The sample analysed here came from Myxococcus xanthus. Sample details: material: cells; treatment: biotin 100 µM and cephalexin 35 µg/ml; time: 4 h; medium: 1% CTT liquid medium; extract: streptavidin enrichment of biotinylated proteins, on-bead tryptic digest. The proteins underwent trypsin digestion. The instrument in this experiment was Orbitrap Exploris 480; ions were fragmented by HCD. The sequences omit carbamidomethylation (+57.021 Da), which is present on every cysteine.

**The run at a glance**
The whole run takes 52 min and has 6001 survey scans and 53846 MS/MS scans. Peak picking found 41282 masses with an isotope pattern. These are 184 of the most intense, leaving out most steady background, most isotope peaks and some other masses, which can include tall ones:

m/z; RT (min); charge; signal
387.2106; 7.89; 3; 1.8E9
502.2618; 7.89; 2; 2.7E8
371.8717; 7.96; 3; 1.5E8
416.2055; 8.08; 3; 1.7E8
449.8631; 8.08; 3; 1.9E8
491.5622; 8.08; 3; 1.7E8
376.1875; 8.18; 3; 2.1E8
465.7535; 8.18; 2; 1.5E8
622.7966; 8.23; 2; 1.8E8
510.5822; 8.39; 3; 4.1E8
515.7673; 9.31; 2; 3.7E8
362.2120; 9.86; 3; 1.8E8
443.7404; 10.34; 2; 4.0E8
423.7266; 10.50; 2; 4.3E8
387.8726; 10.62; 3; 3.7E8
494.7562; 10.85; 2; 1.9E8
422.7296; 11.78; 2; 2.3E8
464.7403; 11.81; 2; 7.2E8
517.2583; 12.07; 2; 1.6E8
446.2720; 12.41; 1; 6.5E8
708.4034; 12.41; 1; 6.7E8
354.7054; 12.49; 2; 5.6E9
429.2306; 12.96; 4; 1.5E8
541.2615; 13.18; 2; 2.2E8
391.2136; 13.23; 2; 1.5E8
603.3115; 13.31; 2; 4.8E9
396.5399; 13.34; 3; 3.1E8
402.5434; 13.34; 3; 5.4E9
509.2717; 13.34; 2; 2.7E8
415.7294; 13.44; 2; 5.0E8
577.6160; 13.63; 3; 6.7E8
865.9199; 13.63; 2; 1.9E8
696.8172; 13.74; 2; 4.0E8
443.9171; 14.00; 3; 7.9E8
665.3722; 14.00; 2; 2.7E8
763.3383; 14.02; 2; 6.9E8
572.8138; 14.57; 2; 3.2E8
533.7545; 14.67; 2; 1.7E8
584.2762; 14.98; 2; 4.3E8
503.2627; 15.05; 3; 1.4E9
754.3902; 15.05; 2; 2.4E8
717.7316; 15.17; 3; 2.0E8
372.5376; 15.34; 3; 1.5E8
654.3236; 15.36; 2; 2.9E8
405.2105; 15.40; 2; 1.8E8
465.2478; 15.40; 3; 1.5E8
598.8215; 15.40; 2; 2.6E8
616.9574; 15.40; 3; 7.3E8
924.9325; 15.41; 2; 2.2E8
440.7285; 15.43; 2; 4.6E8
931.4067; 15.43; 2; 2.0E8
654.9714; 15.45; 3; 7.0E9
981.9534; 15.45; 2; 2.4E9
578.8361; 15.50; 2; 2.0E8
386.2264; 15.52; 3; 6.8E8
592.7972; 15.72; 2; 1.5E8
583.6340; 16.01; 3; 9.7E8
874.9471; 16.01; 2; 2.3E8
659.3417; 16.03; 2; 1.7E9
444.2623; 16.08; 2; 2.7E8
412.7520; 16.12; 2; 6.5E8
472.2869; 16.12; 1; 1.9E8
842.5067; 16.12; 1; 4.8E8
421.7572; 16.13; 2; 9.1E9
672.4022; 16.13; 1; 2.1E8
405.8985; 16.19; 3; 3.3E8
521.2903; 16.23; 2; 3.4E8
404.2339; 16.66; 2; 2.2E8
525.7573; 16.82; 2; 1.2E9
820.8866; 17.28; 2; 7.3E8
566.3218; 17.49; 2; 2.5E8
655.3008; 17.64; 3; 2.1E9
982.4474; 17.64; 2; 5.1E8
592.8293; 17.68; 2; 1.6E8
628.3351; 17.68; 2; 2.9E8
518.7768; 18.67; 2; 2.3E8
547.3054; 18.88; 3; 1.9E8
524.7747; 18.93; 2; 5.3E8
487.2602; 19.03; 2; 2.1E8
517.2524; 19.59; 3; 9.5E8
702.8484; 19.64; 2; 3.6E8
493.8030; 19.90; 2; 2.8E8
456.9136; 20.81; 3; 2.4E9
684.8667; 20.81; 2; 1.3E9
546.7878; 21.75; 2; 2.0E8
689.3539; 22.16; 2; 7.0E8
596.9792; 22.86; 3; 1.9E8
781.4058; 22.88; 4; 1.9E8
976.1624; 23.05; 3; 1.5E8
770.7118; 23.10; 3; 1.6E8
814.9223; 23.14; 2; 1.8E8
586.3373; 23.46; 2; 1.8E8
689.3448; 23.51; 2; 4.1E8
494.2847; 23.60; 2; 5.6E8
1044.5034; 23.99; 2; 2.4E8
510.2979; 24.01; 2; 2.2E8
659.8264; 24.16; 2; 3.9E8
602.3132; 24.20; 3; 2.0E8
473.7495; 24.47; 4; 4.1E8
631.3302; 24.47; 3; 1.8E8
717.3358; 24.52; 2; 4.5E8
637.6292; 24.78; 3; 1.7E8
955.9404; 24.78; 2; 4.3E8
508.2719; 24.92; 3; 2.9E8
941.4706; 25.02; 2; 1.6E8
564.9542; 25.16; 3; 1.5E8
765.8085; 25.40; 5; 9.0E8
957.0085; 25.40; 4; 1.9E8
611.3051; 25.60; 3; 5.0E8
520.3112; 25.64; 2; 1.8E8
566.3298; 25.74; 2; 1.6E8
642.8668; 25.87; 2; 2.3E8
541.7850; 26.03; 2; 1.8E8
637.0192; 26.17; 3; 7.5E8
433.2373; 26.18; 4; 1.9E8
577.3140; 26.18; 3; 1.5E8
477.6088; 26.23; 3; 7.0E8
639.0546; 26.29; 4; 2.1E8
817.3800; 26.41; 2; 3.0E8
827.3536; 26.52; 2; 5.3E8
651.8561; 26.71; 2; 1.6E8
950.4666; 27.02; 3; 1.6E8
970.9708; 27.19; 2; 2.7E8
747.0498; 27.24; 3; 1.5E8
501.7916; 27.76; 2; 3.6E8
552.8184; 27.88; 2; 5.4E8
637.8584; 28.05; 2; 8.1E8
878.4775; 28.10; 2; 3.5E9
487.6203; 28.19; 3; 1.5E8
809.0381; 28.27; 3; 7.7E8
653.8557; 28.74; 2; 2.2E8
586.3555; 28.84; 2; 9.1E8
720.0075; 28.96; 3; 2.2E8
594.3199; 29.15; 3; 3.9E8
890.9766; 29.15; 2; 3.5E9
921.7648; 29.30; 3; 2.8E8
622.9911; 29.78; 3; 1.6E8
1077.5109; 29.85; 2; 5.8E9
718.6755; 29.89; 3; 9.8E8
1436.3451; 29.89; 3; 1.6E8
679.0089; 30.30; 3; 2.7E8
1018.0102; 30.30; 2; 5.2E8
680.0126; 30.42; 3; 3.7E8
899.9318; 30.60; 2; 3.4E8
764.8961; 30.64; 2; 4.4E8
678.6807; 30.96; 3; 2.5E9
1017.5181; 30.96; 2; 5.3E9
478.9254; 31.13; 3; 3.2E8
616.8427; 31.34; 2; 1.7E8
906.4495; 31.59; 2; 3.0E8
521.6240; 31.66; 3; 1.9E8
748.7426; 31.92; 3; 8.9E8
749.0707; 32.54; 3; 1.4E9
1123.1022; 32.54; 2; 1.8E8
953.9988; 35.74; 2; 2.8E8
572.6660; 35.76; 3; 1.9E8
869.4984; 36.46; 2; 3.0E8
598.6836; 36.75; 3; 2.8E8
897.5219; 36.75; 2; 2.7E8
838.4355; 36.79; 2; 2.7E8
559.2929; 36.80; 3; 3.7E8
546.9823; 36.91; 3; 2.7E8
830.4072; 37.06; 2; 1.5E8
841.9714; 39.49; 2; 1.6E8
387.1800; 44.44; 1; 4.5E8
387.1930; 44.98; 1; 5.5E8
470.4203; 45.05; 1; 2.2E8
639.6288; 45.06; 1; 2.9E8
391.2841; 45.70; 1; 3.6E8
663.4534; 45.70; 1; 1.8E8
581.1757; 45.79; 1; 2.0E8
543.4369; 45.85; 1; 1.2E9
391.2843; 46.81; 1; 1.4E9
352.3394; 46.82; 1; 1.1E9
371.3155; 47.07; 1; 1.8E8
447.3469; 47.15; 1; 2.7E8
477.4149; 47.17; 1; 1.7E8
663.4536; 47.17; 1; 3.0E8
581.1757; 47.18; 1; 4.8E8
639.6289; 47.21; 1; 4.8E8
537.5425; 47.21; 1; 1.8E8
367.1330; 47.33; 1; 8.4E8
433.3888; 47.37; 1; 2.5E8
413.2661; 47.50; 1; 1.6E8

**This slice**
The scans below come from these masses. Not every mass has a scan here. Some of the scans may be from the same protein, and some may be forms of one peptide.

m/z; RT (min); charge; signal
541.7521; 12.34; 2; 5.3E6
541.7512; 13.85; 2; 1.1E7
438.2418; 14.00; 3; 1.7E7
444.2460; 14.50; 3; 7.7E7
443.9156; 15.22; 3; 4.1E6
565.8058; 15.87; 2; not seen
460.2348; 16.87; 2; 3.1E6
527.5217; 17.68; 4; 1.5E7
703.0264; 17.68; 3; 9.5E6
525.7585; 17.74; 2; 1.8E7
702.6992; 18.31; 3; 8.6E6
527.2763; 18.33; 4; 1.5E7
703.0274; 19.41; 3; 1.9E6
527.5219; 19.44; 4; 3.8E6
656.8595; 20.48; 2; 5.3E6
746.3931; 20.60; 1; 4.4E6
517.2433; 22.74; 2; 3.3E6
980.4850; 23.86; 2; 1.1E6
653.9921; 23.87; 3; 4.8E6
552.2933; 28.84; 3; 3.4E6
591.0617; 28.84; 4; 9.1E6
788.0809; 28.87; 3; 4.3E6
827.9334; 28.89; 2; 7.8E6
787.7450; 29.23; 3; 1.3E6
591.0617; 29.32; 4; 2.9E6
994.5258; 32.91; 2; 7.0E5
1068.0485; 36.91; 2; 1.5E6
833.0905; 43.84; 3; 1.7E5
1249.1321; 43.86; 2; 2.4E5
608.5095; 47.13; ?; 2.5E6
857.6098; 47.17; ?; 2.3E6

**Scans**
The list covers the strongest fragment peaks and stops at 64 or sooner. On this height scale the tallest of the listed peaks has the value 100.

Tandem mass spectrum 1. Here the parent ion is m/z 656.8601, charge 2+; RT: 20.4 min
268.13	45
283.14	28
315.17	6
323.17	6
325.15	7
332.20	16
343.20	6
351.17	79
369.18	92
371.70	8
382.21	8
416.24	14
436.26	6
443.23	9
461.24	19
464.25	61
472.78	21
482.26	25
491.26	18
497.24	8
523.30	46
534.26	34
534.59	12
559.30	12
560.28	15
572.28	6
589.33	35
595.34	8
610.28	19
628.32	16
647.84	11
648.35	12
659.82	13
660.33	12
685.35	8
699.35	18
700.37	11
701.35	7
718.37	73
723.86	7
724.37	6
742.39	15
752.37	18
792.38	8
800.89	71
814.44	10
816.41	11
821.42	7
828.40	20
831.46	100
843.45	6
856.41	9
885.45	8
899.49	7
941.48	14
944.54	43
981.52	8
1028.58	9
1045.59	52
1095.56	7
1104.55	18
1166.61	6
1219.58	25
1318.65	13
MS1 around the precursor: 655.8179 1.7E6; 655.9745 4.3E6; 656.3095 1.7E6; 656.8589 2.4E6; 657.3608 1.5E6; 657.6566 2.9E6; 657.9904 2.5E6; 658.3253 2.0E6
Labelled peaks:
y3 332.20
y4 461.24
y5 589.33
y6 718.37
y7 831.46
y7 2+ 416.24
y8 944.54
y8 2+ 472.78
y9 1045.59
y9 2+ 523.30
b3 268.13
b4 369.18
b5 482.26
b6 595.34
b9 981.52
b10 1095.56
b11 1166.61
y3-NH3 315.17
y4-H2O 443.23
y6-H2O 700.37
y7-NH3 814.44
b4-H2O 351.17
b5-H2O 464.25
Rank 1: AN(-nh3)VTLLEKENAK 70%; something else 30%

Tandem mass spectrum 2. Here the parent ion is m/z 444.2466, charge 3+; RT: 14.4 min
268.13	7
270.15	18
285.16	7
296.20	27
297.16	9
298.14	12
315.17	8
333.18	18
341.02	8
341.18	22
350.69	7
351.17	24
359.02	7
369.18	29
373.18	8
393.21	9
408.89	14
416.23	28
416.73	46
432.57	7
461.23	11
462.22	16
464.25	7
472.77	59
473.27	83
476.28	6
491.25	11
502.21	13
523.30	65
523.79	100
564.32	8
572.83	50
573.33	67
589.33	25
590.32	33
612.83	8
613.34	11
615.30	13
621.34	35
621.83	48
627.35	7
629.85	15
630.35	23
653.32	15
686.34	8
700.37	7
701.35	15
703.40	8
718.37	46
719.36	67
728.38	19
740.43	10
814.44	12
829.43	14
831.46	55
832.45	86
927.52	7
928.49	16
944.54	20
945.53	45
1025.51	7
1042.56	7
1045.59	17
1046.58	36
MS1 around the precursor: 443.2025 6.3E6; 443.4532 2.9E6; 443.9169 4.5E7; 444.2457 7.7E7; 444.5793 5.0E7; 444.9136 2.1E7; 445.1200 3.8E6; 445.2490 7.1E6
Labelled peaks:
y3 333.18
y4 462.22
y5 590.32
y6 719.36
y7 832.45
y7 2+ 416.73
y8 945.53
y8 2+ 473.27
y9 1046.58
y9 2+ 523.79
y10 2+ 573.33
y11 2+ 630.35
b3 285.16
y3-H2O 315.17
y6-H2O 701.35
y7-H2O 814.44
y8-H2O 927.52
y10-H2O 2+ 564.32
y11-H2O 2+ 621.34
y11-NH3 2+ 621.83
b3-NH3 268.13
b4-NH3 369.18
internal KEN(deam) 373.18
internal EKEN(deam) 502.21
Rank 1: ANVTLLEKEN(deam)AK 95%

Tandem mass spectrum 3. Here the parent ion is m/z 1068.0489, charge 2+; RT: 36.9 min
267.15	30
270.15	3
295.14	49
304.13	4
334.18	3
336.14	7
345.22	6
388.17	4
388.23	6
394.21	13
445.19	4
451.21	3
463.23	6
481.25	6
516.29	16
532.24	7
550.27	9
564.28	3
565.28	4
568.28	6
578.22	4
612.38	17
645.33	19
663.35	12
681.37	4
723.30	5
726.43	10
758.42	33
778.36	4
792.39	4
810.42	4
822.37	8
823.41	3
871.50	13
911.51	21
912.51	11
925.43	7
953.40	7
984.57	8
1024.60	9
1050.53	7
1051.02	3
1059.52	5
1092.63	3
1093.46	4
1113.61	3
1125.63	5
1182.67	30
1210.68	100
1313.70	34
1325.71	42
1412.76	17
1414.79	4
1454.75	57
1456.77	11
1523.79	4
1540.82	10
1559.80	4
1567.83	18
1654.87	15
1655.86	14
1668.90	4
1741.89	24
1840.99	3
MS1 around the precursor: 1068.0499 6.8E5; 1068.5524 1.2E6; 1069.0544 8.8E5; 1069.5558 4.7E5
Labelled peaks:
y3 388.23
y4 516.29
y5 645.33
y6 758.42
y7 871.50
y8 984.57
y9 1113.61
y10 1210.68
y11 1325.71
y11 2+ 663.35
y12 1454.75
y13 1567.83
y14 1654.87
y15 1741.89
y16 1840.99
b2 295.14
b3 394.21
b4 481.25
b5 568.28
b6 681.37
b7 810.42
b8 925.43
b4-H2O 463.23
b5-H2O 550.27
b7-H2O 792.39
a2 267.15
precursor-NH3 2+ 1059.52
internal FVS 334.18
internal SIED 445.19
Rank 1: FFVSSIEDPELILEQNVR 99%

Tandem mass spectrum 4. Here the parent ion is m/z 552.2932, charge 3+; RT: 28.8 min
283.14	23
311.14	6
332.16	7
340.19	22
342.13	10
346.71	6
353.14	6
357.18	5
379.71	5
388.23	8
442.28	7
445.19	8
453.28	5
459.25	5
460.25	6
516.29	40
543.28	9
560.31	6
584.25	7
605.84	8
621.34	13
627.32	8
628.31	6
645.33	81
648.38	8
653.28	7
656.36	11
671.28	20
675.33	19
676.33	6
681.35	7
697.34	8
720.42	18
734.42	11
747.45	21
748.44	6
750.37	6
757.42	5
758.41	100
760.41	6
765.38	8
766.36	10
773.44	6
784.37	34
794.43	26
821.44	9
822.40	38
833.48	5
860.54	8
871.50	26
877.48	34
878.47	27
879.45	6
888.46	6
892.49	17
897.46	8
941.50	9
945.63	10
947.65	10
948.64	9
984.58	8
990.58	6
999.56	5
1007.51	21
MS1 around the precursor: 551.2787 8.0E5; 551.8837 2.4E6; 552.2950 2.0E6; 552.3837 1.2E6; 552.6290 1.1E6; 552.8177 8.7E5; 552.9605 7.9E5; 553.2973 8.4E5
Compared with scan 3, this peptide measures about 480.23 Da lighter. The peaks in common include scan 3's y3, y4, y5, y6, y7 and y8.
Labelled peaks:
y3 388.23
y4 516.29
y5 645.33
y6 758.41
y6 2+ 379.71
y7 871.50
y8 984.58
y10 2+ 605.84
b4 445.19
b6 671.28
b7 784.37
b8 897.46
y5-H2O 627.32
y5-NH3 628.31
b6-H2O 653.28
b7-H2O 766.36
b8-H2O 879.45
internal PEL 340.19
internal EDP 342.13
Rank 1: SIEDPELILEQNVR 99%

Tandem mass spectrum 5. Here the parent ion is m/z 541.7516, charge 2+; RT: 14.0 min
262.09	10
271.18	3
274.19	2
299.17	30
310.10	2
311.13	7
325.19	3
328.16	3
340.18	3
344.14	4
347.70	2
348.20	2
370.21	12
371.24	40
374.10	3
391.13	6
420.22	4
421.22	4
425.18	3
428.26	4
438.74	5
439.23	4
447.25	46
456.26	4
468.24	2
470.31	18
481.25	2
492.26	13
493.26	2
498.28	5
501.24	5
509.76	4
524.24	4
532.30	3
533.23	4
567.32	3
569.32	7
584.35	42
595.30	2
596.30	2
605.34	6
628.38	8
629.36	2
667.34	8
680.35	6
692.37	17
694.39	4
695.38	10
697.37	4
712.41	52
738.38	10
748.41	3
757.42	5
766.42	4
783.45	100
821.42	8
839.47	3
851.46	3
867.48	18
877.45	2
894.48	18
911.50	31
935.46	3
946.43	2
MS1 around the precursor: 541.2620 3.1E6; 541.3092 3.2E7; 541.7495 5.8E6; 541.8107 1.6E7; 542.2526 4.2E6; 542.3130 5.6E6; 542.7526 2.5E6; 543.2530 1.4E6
Labelled peaks:
y2 274.19
y3 421.22
y4 492.26
y5 605.34
y6 692.37
y7 821.42
y8 935.46
b2 262.09
b3 391.13
y4-CH4SO 428.26
y6-CH4SO 628.38
y7-CH4SO 757.42
b3-NH3 374.10
precursor-CH4SO 2+ 509.76
precursor-NH3 2+ 533.23
Rank 1: M(ox)NESIAM(ox)VR 90%
Probably mixed in: GLQAQNVRPV (2+, m/z 541.31): b3 299.17, b4 370.21, y3 371.24, y4 470.31, y5 584.35, y6 712.41, y7 783.45, b8 867.48, y8 911.50

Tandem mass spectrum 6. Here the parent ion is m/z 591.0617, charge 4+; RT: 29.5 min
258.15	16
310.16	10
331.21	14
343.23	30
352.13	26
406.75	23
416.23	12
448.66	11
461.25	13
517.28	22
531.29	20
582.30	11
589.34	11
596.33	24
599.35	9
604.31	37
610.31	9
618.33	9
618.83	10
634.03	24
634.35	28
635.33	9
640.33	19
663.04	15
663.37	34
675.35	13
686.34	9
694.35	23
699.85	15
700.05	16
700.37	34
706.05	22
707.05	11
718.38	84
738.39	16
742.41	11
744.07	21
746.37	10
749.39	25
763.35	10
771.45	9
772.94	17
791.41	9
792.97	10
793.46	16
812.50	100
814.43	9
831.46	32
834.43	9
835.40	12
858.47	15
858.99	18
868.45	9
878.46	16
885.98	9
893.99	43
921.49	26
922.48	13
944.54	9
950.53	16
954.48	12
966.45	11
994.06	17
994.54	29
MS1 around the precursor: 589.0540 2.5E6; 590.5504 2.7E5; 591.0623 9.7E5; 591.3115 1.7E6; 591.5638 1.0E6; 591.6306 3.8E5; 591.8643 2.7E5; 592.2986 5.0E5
Labelled peaks:
y5 589.34
y6 718.38
y7 831.46
y7 2+ 416.23
y8 944.54
y14 2+ 792.97
y15 2+ 858.47
y16 2+ 893.99
y16 3+ 596.33
y17 2+ 950.53
y17 3+ 634.03
y18 2+ 994.06
y18 3+ 663.04
y19 3+ 706.05
y20 3+ 744.07
y6-H2O 700.37
y7-NH3 814.43
b16-NH3 2+ 878.46
y18 3+ M+1 663.37
Rank 1: MNESIAMVRANVTLLEKENAK 99%

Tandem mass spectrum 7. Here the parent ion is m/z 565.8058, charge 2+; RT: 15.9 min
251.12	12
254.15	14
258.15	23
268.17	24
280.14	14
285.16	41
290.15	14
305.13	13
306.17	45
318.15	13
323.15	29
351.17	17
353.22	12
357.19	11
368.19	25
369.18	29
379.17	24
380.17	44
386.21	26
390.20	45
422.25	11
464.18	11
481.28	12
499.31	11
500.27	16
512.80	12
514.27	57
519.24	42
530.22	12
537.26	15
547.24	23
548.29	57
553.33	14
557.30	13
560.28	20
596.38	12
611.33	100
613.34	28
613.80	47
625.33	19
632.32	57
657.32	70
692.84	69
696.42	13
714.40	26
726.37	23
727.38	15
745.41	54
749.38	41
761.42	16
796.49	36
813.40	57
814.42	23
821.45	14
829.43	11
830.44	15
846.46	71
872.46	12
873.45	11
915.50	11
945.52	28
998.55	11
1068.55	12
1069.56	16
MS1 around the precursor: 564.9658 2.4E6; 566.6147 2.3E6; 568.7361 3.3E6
Relative to scan 2, the neutral mass is about 200.12 Da lighter. Shared peaks include scan 2's b3. Shifted by that mass: scan 2's y5 to 390.20 (y3 here), y6 to 519.24 (y4 here), y7 to 632.32 (y5 here), y8 to 745.41 (y6 here), y9 to 846.46 (y7 here).
Labelled peaks:
y3 390.20
y4 519.24
y5 632.32
y6 745.41
y7 846.46
y8 945.52
b3 285.16
b4 386.21
b9 998.55
y7-NH3 829.43
b4-H2O 368.19
b4-NH3 369.18
b5-H2O 481.28
precursor-NH3 2+ 557.30
internal LEKE 500.27
Rank 1: ANVTLLEKEN 99%

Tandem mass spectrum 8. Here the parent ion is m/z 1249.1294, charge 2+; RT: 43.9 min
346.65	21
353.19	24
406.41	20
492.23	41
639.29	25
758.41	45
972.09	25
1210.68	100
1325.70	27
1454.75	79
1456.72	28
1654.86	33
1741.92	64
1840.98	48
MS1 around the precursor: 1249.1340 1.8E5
Against scan 3, this peptide measures about 362.16 Da heavier. The peaks in common include scan 3's y6, y10, y11, y12, y14, y15 and y16.
Labelled peaks:
y6 758.41
y10 1210.68
y11 1325.70
y12 1454.75
y14 1654.86
y15 1741.92
y16 1840.98
b5-H2O 492.23
b6-H2O 639.29
Rank 1: SFAGFFVSSIEDPELILEQNVR 90%

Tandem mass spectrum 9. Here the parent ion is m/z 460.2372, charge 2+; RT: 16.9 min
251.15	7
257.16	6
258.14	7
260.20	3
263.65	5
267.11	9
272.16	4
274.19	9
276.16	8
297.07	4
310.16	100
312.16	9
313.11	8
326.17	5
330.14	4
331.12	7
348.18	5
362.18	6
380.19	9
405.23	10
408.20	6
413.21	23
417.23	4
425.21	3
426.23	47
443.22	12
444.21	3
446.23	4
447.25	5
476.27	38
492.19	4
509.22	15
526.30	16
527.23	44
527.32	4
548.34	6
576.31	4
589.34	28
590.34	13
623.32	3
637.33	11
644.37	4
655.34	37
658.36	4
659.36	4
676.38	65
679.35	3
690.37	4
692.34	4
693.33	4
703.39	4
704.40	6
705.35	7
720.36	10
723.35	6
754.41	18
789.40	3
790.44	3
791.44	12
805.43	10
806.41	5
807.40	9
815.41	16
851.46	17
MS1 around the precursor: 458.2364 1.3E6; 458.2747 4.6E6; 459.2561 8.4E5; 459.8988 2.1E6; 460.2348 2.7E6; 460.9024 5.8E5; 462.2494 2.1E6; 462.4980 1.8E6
Labelled peaks:
y2 274.19
y3 405.23
y4 476.27
y5 589.34
y6 676.38
y7 805.43
b3 331.12
b4 444.21
y2-NH3 257.16
y6-H2O 658.36
y6-NH3 659.36
b3-H2O 313.11
internal SIA 272.16
Rank 1: NESIAMVR 99%

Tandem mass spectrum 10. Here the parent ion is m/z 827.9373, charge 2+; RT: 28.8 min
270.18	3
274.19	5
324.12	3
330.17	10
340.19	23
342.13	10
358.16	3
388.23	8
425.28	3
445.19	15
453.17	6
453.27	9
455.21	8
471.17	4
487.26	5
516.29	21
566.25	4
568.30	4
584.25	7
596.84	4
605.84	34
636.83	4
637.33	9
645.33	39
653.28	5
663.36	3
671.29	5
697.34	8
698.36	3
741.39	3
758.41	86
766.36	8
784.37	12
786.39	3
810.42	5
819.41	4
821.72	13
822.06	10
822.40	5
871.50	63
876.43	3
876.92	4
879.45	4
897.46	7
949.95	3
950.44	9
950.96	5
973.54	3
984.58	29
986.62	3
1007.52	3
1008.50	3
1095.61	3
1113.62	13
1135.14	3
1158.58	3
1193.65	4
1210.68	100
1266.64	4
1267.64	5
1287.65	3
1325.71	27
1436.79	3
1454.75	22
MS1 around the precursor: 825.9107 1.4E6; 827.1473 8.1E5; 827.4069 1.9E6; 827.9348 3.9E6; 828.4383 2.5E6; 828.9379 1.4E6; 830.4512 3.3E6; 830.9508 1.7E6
Same neutral mass as scan 4, in a different charge state and at about the same time. The peaks in common include that scan's b8, y3, y4, y5, y6, y7, y8 and y10 2+.
Labelled peaks:
y2 274.19
y3 388.23
y4 516.29
y5 645.33
y6 758.41
y7 871.50
y8 984.58
y9 1113.62
y10 1210.68
y10 2+ 605.84
y11 1325.71
y11 2+ 663.36
y12 1454.75
b3 330.17
b4 445.19
b6 671.29
b7 784.37
b8 897.46
b11 1267.64
y6-NH3 741.39
y9-H2O 1095.61
y10-NH3 1193.65
y10-H2O 2+ 596.84
b6-H2O 653.28
b7-H2O 766.36
b8-H2O 879.45
internal EDP-H2O 324.12
internal PEL 340.19
internal EDP 342.13
internal IED 358.16
internal PELI 453.27
internal IEDP 455.21
internal EDPE 471.17
Rank 1: SIEDPELILEQNVR 99%

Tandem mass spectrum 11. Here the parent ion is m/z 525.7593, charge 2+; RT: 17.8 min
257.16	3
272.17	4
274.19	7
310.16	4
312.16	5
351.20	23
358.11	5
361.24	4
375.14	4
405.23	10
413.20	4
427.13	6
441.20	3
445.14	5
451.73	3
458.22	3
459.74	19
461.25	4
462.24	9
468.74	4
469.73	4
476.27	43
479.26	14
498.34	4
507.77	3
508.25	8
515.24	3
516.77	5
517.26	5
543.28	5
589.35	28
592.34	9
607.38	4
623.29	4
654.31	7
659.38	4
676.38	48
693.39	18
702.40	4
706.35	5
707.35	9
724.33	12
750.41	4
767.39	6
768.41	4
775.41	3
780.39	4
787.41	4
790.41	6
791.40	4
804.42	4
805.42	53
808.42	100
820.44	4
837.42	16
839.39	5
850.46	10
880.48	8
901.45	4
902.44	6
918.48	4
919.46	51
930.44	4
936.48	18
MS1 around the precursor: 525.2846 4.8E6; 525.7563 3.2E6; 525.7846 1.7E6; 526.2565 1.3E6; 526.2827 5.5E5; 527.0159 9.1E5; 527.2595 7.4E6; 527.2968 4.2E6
Compared with scan 9, the neutral mass is about 131.04 Da heavier. The peaks in common include that scan's y2, y3, y4, y5, y6 and y7.
Labelled peaks:
y2 274.19
y3 405.23
y4 476.27
y5 589.35
y6 676.38
y7 805.42
y8 919.46
b3 375.14
y2-NH3 257.16
y7-H2O 787.41
y8-NH3 902.44
b3-NH3 358.11
b4-NH3 445.14
Rank 1: MNESIAMVR 99%
Probably mixed in: LQDTIQGFK (2+, m/z 525.29): y3 351.20, b4 458.22, y4 479.26, y5 592.34, y6 693.39, y7 808.42, y8 936.48

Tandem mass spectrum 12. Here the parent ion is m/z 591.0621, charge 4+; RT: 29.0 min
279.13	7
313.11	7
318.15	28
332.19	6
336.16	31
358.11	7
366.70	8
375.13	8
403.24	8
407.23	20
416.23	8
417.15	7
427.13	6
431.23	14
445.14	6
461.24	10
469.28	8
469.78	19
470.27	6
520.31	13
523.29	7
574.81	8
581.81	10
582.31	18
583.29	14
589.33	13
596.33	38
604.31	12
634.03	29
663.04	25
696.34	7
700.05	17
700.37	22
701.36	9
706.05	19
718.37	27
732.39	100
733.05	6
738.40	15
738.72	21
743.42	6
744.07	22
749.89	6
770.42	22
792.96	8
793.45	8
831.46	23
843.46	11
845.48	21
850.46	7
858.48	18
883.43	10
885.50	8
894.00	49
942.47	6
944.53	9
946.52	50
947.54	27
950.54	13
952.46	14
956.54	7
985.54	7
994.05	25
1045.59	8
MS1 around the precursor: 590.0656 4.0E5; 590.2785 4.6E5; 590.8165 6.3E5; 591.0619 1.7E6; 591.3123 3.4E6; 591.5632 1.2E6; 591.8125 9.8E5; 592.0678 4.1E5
The same precursor as scan 6. Recurring here: scan 6's y16 2+, y16 3+, y17 2+, y17 3+, y18 2+, y18 3+, y19 3+ and y20 3+.
Labelled peaks:
y3 332.19
y4 461.24
y5 589.33
y6 718.37
y7 831.46
y7 2+ 416.23
y8 944.53
y9 1045.59
y9 2+ 523.29
y13 2+ 743.42
y14 2+ 792.96
y15 2+ 858.48
y16 2+ 894.00
y16 3+ 596.33
y17 2+ 950.54
y17 3+ 634.03
y18 2+ 994.05
y18 3+ 663.04
y19 3+ 706.05
y20 3+ 744.07
b3 375.13
y6-H2O 700.37
y6-NH3 701.36
y7-H2O 2+ 407.23
y16-NH3 2+ 885.50
y18-NH3 2+ 985.54
b3-NH3 358.11
b4-NH3 445.14
Rank 1: MNESIAMVRANVTLLEKENAK 99%

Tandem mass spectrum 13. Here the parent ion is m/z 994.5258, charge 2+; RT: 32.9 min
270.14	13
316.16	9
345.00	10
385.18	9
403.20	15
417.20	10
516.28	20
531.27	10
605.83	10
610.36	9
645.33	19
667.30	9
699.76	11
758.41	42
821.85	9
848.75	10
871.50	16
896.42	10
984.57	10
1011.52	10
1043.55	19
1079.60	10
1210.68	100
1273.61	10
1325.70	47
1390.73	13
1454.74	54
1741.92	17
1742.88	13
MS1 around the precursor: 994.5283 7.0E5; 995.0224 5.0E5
Relative to scan 3, the neutral mass is about 147.05 Da lighter. The peaks in common include scan 3's y5, y6, y7, y8, y10, y11, y12 and y15.
Labelled peaks:
y4 516.28
y5 645.33
y6 758.41
y7 871.50
y8 984.57
y10 1210.68
y10 2+ 605.83
y11 1325.70
y12 1454.74
y15 1741.92
b3-H2O 316.16
b4-H2O 403.20
Rank 1: FVSSIEDPELILEQNVR 90%

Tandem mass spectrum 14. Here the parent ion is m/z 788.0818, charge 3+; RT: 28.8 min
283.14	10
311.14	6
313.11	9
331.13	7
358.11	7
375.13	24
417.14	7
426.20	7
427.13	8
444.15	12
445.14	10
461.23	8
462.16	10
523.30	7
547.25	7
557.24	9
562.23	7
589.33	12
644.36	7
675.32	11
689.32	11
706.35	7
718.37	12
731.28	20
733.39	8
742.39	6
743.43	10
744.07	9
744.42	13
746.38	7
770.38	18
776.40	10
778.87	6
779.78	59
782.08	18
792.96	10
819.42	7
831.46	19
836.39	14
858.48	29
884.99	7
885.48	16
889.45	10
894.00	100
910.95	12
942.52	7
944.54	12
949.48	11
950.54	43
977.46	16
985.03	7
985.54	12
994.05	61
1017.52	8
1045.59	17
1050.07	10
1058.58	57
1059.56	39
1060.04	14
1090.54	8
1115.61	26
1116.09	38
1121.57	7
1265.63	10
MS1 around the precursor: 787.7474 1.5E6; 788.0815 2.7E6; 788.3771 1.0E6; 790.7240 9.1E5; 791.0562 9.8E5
Labelled peaks:
y4 461.23
y5 589.33
y6 718.37
y7 831.46
y8 944.54
y9 1045.59
y9 2+ 523.30
y13 2+ 743.43
y14 2+ 792.96
y15 2+ 858.48
y16 2+ 894.00
y17 2+ 950.54
y18 2+ 994.05
y19 2+ 1058.58
y20 2+ 1115.61
y20 3+ 744.07
b3 375.13
b4 462.16
y16-H2O 2+ 884.99
y16-NH3 2+ 885.48
y18-NH3 2+ 985.54
y19-NH3 2+ 1050.07
b3-NH3 358.11
b4-H2O 444.15
b4-NH3 445.14
b5-H2O 557.24
precursor-NH3 3+ 782.08
internal NES-H2O 313.11
internal NES 331.13
Rank 1: MNESIAMVRANVTLLEKENAK via the M+1 peak 99%

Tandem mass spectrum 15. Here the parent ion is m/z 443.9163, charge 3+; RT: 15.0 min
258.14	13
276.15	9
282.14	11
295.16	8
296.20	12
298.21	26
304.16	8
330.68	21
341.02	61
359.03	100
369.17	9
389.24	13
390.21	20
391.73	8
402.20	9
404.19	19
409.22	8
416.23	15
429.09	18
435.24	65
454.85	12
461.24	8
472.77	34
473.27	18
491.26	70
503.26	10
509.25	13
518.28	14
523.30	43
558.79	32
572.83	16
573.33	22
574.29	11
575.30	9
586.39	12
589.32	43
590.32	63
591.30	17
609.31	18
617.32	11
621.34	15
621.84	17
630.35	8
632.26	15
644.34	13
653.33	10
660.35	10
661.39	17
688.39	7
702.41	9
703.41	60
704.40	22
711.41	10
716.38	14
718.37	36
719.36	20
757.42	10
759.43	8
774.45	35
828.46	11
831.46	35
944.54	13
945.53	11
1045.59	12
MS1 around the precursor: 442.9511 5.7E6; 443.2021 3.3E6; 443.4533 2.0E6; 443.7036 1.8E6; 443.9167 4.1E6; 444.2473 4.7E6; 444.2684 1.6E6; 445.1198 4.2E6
Relative to scan 2, the neutral mass is about 0.99 Da lighter. Shifted by that mass, divided by the ion's charge: that scan's y4 to 461.24, y6 to 718.37, y7 to 831.46, y7 2+ to 416.23, y8 to 944.54.
Labelled peaks:
y4 461.24
y6 718.37
y7 831.46
y7 2+ 416.23
y8 944.54
y8 2+ 472.77
y9 1045.59
y9 2+ 523.30
y10 2+ 572.83
y11-NH3 2+ 621.34
b4-NH3 369.17
y10 2+ M+1 573.33
y11-NH3 2+ M+1 621.84
Rank 1: ANVTLLEKENAK 99%

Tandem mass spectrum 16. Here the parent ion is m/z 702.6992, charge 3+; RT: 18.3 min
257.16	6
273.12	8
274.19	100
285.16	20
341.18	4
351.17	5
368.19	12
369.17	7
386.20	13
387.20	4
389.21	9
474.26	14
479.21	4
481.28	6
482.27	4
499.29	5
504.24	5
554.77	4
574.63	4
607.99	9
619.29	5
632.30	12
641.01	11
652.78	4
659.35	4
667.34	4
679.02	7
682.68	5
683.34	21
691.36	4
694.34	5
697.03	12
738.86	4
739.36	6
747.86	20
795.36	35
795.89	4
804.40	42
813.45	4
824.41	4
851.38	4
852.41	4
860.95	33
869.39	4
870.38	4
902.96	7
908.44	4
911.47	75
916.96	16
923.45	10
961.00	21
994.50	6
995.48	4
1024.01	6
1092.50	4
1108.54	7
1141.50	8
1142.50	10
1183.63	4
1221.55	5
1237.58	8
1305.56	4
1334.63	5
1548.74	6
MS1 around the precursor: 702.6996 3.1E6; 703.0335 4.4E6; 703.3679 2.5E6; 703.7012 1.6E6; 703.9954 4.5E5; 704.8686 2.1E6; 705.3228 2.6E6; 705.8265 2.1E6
Against scan 15, this peptide measures about 776.35 Da heavier. Moved by the same mass, divided by the ion's charge: that scan's y4 to 1237.58 (y10 here), y7 2+ to 804.40 (y13 2+ here), y8 2+ to 860.95 (y14 2+ here), y9 2+ to 911.47 (y15 2+ here), y10 2+ to 961.00 (y16 2+ here).
Labelled peaks:
y2 274.19
y3 389.21
y4 504.24
y5 632.30
y6 795.36
y7 923.45
y8 994.50
y9 1108.54
y9 2+ 554.77
y10 1237.58
y10 2+ 619.29
y11 2+ 683.34
y12 2+ 747.86
y13 2+ 804.40
y14 2+ 860.95
y15 2+ 911.47
y15 3+ 607.99
y16 2+ 961.00
y16 3+ 641.01
y17 3+ 679.02
b3 285.16
b4 386.20
b5 499.29
b11 1183.63
b16 2+ 916.96
y12-H2O 2+ 738.86
y13-NH3 2+ 795.89
y15-NH3 2+ 902.96
b4-H2O 368.19
b4-NH3 369.17
b5-H2O 481.28
b16-NH3 2+ 908.44
a3 257.16
precursor-NH3 3+ 697.03
Rank 1: ANVTLLEKENAKYQDDVR 99%

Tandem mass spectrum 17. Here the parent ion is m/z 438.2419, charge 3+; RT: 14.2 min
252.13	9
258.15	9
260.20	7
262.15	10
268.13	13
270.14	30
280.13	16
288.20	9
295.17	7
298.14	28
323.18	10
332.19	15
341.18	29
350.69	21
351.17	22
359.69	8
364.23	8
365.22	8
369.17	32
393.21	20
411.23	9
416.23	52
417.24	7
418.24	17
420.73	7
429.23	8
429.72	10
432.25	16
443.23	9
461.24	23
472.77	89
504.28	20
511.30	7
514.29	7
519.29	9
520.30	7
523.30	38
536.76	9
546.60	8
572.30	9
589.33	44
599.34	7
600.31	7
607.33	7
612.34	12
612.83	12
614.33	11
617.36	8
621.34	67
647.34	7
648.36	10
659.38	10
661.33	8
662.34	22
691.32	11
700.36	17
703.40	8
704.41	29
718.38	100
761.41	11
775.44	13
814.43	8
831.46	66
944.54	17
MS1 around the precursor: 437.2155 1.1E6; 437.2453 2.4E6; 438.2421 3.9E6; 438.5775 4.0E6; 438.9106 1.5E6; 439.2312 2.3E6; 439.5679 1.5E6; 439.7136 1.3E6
Against scan 15, the neutral mass is about 17.02 Da lighter. The peaks in common include scan 15's y4, y6, y7, y7 2+, y8, y8 2+ and y9 2+.
Labelled peaks:
y3 332.19
y4 461.24
y5 589.33
y5 2+ 295.17
y6 718.38
y6 2+ 359.69
y7 831.46
y7 2+ 416.23
y8 944.54
y8 2+ 472.77
y9 2+ 523.30
y11 2+ 621.34
b3 268.13
b4 369.17
y4-H2O 443.23
y5-NH3 572.30
y6-H2O 700.36
y6-H2O 2+ 350.69
y7-NH3 814.43
y9-H2O 2+ 514.29
y11-H2O 2+ 612.34
y11-NH3 2+ 612.83
b4-H2O 351.17
a4 341.18
internal EK 258.15
internal N(-nh3)VT-H2O 280.13
internal N(-nh3)VT 298.14
internal N(-nh3)VTL 411.23
Rank 1: AN(-nh3)VTLLEKENAK 75%; something else 25%

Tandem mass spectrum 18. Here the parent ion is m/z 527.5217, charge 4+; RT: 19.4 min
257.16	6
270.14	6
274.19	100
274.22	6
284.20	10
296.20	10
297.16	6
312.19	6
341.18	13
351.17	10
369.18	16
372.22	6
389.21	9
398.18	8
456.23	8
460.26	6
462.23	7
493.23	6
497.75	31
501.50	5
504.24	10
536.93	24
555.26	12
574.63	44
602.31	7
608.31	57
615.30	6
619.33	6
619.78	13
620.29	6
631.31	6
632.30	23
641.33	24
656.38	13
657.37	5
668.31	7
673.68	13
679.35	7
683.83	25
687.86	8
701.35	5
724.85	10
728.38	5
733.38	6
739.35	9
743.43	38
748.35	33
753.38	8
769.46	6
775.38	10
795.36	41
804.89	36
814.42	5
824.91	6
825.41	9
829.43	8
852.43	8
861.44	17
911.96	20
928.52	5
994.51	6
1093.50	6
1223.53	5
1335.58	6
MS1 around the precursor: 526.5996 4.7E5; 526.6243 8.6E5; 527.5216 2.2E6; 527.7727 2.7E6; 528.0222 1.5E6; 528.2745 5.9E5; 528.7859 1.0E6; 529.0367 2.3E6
Relative to scan 16, this peptide measures about 0.98 Da heavier. Shared peaks include that scan's y2, y3, y4, y5, y6 and y8. Shifted by that mass, divided by the ion's charge: that scan's y9 2+ to 555.26, y10 2+ to 619.78, y11 2+ to 683.83, y12 2+ to 748.35, y13 2+ to 804.89.
Labelled peaks:
y2 274.19
y3 389.21
y4 504.24
y5 632.30
y6 795.36
y6 2+ 398.18
y7 2+ 462.23
y8 994.51
y8 2+ 497.75
y9 2+ 555.26
y10 2+ 619.78
y11 2+ 683.83
y11 3+ 456.23
y12 2+ 748.35
y13 2+ 804.89
y13 3+ 536.93
y14 2+ 861.44
y14 3+ 574.63
y15 2+ 911.96
y15 3+ 608.31
y16 3+ 641.33
y17 3+ 679.35
y12-H2O 2+ 739.35
y14-H2O 2+ 852.43
b4-NH3 369.18
a3 257.16
Rank 1: ANVTLLEKEN(deam)AKYQDDVR 99%

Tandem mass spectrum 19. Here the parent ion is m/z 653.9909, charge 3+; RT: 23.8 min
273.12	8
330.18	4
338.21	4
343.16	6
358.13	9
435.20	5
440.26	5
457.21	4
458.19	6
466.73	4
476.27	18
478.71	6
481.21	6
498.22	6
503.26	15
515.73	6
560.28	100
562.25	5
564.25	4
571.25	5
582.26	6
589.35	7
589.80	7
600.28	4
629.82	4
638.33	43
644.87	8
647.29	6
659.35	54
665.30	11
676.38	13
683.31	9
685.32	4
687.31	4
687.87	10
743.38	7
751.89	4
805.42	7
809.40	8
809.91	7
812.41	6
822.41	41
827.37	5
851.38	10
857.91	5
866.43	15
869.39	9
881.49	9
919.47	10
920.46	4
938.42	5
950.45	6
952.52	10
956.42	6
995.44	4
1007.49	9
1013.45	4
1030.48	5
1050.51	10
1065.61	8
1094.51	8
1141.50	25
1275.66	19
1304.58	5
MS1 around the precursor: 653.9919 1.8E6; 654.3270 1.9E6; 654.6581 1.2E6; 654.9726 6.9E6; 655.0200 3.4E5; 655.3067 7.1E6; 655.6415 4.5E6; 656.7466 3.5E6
Against scan 11, this peptide measures about 909.45 Da heavier. Recurring here: scan 11's y4, y5, y6, y7 and y8.
Labelled peaks:
y4 476.27
y5 589.35
y6 676.38
y7 805.42
y8 919.47
y9 1050.51
y10 2+ 589.80
y11 1275.66
y11 2+ 638.33
y12 2+ 687.87
y13 2+ 751.89
y14 2+ 809.40
y15 2+ 866.43
b3 343.16
b4 458.19
b6 685.32
y6-NH3 659.35
y6-NH3 2+ 330.18
y11-NH3 2+ 629.82
y13-NH3 2+ 743.38
y15-NH3 2+ 857.91
internal NDQ 358.13
internal NDQV 457.21
internal PKMNE 600.28
internal PKMNES 687.31
Rank 1: DLNDQVPKMNESIAMVR 99%
Probably mixed in: NAHSATTWSGQYVGGAEAR (3+, m/z 654.97): b5 481.21, y5 503.26, y6 560.28, b7 683.31, y8 822.41, b8 869.39, b9 956.42, y10 1007.49, b10 1013.45, b11 1141.50

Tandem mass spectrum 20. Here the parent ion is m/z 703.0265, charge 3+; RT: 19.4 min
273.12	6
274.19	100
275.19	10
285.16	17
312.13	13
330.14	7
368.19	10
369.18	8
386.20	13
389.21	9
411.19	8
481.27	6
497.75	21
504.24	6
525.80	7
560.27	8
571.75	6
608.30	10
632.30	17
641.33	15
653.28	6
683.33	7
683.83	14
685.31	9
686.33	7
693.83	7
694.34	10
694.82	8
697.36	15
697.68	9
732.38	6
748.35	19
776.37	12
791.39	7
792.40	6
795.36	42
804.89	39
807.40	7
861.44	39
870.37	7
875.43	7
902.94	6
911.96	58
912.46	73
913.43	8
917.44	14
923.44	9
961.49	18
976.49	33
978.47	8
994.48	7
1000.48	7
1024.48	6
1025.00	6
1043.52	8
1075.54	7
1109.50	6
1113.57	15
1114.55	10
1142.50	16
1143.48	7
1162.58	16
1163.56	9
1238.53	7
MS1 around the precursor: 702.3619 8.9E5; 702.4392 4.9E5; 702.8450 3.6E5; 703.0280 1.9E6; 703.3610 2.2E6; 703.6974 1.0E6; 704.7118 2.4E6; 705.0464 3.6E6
The same neutral mass as scan 18, at another charge and at about the same time. Recurring here: scan 18's y6, y8 2+, y11 2+, y12 2+, y13 2+, y14 2+, y15 2+ and y16 3+.
Labelled peaks:
y2 274.19
y3 389.21
y4 504.24
y5 632.30
y6 795.36
y8 994.48
y8 2+ 497.75
y9 1109.50
y11 2+ 683.83
y12 2+ 748.35
y13 2+ 804.89
y14 2+ 861.44
y15 2+ 911.96
y16 2+ 961.49
y16 3+ 641.33
b3 285.16
b4 386.20
b10 1113.57
b16 2+ 917.44
y8-H2O 976.49
y15-H2O 2+ 902.94
b4-H2O 368.19
b4-NH3 369.18
b5-H2O 481.27
precursor-NH3 3+ 697.36
y15 2+ M+1 912.46
Rank 1: ANVTLLEKEN(deam)AKYQDDVR 99%

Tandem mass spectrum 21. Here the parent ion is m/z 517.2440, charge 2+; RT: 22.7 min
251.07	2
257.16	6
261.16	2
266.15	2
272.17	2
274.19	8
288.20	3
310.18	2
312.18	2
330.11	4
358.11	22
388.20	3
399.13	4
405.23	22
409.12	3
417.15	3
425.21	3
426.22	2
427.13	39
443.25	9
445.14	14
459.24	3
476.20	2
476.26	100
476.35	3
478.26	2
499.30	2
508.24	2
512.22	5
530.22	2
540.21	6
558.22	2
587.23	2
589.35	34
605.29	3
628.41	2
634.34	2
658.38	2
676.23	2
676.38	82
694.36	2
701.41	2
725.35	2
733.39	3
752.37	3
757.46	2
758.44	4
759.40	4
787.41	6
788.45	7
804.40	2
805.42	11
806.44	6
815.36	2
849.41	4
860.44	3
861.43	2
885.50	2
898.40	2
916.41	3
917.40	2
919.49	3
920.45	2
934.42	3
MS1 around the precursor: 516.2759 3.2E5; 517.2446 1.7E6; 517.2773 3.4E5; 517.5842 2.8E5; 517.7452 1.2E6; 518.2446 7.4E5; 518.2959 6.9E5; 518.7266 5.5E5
Against scan 11, this peptide measures about 17.03 Da lighter. Shared peaks include that scan's y2, y3, y4, y5, y6 and y7. Shifted by that mass: scan 11's b3 to 358.11.
Labelled peaks:
y2 274.19
y3 405.23
y4 476.26
y5 589.35
y6 676.38
y7 805.42
b3 358.11
b4 445.14
b5 558.22
y2-NH3 257.16
y3-NH3 388.20
y4-NH3 459.24
y6-H2O 658.38
y7-H2O 787.41
b4-H2O 427.13
b5-H2O 540.21
a3 330.11
precursor-H2O 2+ 508.24
Rank 1: MN(-nh3)ESIAMVR 60%; something else 40%

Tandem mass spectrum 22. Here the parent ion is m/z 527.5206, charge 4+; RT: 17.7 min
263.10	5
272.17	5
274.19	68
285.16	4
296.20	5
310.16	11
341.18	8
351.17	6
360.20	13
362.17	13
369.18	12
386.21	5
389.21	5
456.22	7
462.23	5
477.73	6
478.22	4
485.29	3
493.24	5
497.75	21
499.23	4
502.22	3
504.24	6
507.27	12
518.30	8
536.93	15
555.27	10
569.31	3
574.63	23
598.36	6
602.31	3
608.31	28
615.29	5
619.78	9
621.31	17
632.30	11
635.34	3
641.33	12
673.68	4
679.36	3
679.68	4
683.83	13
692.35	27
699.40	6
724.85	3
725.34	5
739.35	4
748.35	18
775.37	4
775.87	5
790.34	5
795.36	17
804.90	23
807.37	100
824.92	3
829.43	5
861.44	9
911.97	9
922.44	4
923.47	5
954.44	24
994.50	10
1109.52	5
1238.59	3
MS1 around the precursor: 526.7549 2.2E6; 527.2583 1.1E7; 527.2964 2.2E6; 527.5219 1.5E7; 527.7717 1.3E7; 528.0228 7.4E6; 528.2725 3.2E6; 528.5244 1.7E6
Same neutral mass as scan 20, in a different charge state, but 2 min earlier. Shared peaks include that scan's y8 2+, y9, y11 2+, y12 2+, y13 2+, y14 2+, y15 2+ and y16 3+.
Labelled peaks:
y2 274.19
y3 389.21
y4 504.24
y5 632.30
y6 795.36
y7 923.47
y7 2+ 462.23
y8 994.50
y8 2+ 497.75
y9 1109.52
y9 2+ 555.27
y10 2+ 619.78
y11 2+ 683.83
y11 3+ 456.22
y12 2+ 748.35
y12 3+ 499.23
y13 2+ 804.90
y13 3+ 536.93
y14 2+ 861.44
y14 3+ 574.63
y15 2+ 911.97
y15 3+ 608.31
y16 3+ 641.33
b3 285.16
y12-H2O 2+ 739.35
b4-NH3 369.18
Rank 1: ANVTLLEKEN(deam)AKYQDDVR 99%

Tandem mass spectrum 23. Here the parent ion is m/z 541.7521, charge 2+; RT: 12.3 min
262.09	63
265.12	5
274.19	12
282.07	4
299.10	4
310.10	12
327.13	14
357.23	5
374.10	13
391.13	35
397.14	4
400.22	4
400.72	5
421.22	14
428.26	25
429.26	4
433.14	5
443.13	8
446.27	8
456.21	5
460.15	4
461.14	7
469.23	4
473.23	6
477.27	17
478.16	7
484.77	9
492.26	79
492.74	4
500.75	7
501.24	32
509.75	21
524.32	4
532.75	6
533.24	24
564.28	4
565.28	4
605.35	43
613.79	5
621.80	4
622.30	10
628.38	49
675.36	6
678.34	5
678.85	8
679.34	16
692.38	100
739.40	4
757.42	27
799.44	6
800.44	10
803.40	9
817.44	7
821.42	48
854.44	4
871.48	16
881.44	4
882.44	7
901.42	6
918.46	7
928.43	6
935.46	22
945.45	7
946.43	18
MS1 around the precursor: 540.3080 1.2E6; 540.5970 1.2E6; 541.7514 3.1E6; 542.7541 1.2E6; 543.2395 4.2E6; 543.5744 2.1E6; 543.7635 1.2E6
The same precursor as scan 5, but 2 min earlier. Recurring here: that scan's b3, y2, y3, y4, y5, y6, y7 and y8.
Labelled peaks:
y2 274.19
y3 421.22
y4 492.26
y5 605.35
y6 692.38
y7 821.42
y8 935.46
b2 262.09
b3 391.13
b4 478.16
y3-CH4SO 357.23
y4-CH4SO 428.26
y6-CH4SO 628.38
y7-CH4SO 757.42
y7-H2O 803.40
b3-CH4SO 327.13
b3-NH3 374.10
b4-H2O 460.15
b4-NH3 461.14
precursor-CH4SO 2+ 509.75
precursor-H2O 2+ 532.75
precursor-NH3 2+ 533.24
Rank 1: M(ox)NESIAM(ox)VR 99%

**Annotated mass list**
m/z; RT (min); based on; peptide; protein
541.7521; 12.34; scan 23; M(ox)NESIAM(ox)VR; PspA/IM30 family protein (A0A7Y4HL97)
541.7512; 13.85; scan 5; M(ox)NESIAM(ox)VR; PspA/IM30 family protein (A0A7Y4HL97)
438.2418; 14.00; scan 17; AN(-nh3)VTLLEKENAK (uncertain); PspA/IM30 family protein (A0A7Y4HL97), if the peptide is right
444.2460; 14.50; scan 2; ANVTLLEKEN(deam)AK; PspA/IM30 family protein (A0A7Y4HL97)
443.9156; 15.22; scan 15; ANVTLLEKENAK; PspA/IM30 family protein (A0A7Y4HL97)
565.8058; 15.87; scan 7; ANVTLLEKEN; PspA/IM30 family protein (A0A7Y4HL97)
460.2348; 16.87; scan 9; NESIAMVR; PspA/IM30 family protein (A0A7Y4HL97)
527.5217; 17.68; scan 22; ANVTLLEKEN(deam)AKYQDDVR; PspA/IM30 family protein (A0A7Y4HL97)
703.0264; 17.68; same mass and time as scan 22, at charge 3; ANVTLLEKEN(deam)AKYQDDVR; PspA/IM30 family protein (A0A7Y4HL97)
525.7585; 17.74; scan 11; MNESIAMVR; PspA/IM30 family protein (A0A7Y4HL97)
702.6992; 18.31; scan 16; ANVTLLEKENAKYQDDVR; PspA/IM30 family protein (A0A7Y4HL97)
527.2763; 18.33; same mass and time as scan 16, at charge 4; ANVTLLEKENAKYQDDVR; PspA/IM30 family protein (A0A7Y4HL97)
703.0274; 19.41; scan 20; ANVTLLEKEN(deam)AKYQDDVR; PspA/IM30 family protein (A0A7Y4HL97)
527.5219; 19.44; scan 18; ANVTLLEKEN(deam)AKYQDDVR; PspA/IM30 family protein (A0A7Y4HL97)
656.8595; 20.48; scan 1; AN(-nh3)VTLLEKENAK (uncertain); PspA/IM30 family protein (A0A7Y4HL97), if the peptide is right
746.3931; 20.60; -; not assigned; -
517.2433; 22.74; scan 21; MN(-nh3)ESIAMVR (uncertain); PspA/IM30 family protein (A0A7Y4HL97), if the peptide is right
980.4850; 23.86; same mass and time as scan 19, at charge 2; DLNDQVPKMNESIAMVR; PspA/IM30 family protein (A0A7Y4HL97)
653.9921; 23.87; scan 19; DLNDQVPKMNESIAMVR; PspA/IM30 family protein (A0A7Y4HL97)
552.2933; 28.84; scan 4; SIEDPELILEQNVR; PspA/IM30 family protein (A0A7Y4HL97)
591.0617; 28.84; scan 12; MNESIAMVRANVTLLEKENAK; PspA/IM30 family protein (A0A7Y4HL97)
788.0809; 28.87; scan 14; MNESIAMVRANVTLLEKENAK via the M+1 peak; PspA/IM30 family protein (A0A7Y4HL97)
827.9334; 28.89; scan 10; SIEDPELILEQNVR; PspA/IM30 family protein (A0A7Y4HL97)
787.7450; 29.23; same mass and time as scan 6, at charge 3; MNESIAMVRANVTLLEKENAK; PspA/IM30 family protein (A0A7Y4HL97)
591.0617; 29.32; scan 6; MNESIAMVRANVTLLEKENAK; PspA/IM30 family protein (A0A7Y4HL97)
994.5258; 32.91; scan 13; FVSSIEDPELILEQNVR; PspA/IM30 family protein (A0A7Y4HL97)
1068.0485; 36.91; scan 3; FFVSSIEDPELILEQNVR; PspA/IM30 family protein (A0A7Y4HL97)
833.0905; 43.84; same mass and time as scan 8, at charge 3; SFAGFFVSSIEDPELILEQNVR; PspA/IM30 family protein (A0A7Y4HL97)
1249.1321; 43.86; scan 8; SFAGFFVSSIEDPELILEQNVR; PspA/IM30 family protein (A0A7Y4HL97)
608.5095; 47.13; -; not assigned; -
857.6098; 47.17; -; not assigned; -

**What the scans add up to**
- Scans 2, 3, 4, 5, 6, 7, 8, 9, 10, 11, 12, 13, 14, 15, 16, 18, 19, 20, 22 and 23: 11 peptides of PspA/IM30 family protein (HNV28_16250, A0A7Y4HL97). These scans cover residues 11-67 of its 245 residues. Scans 1, 17 and 21 may belong here too.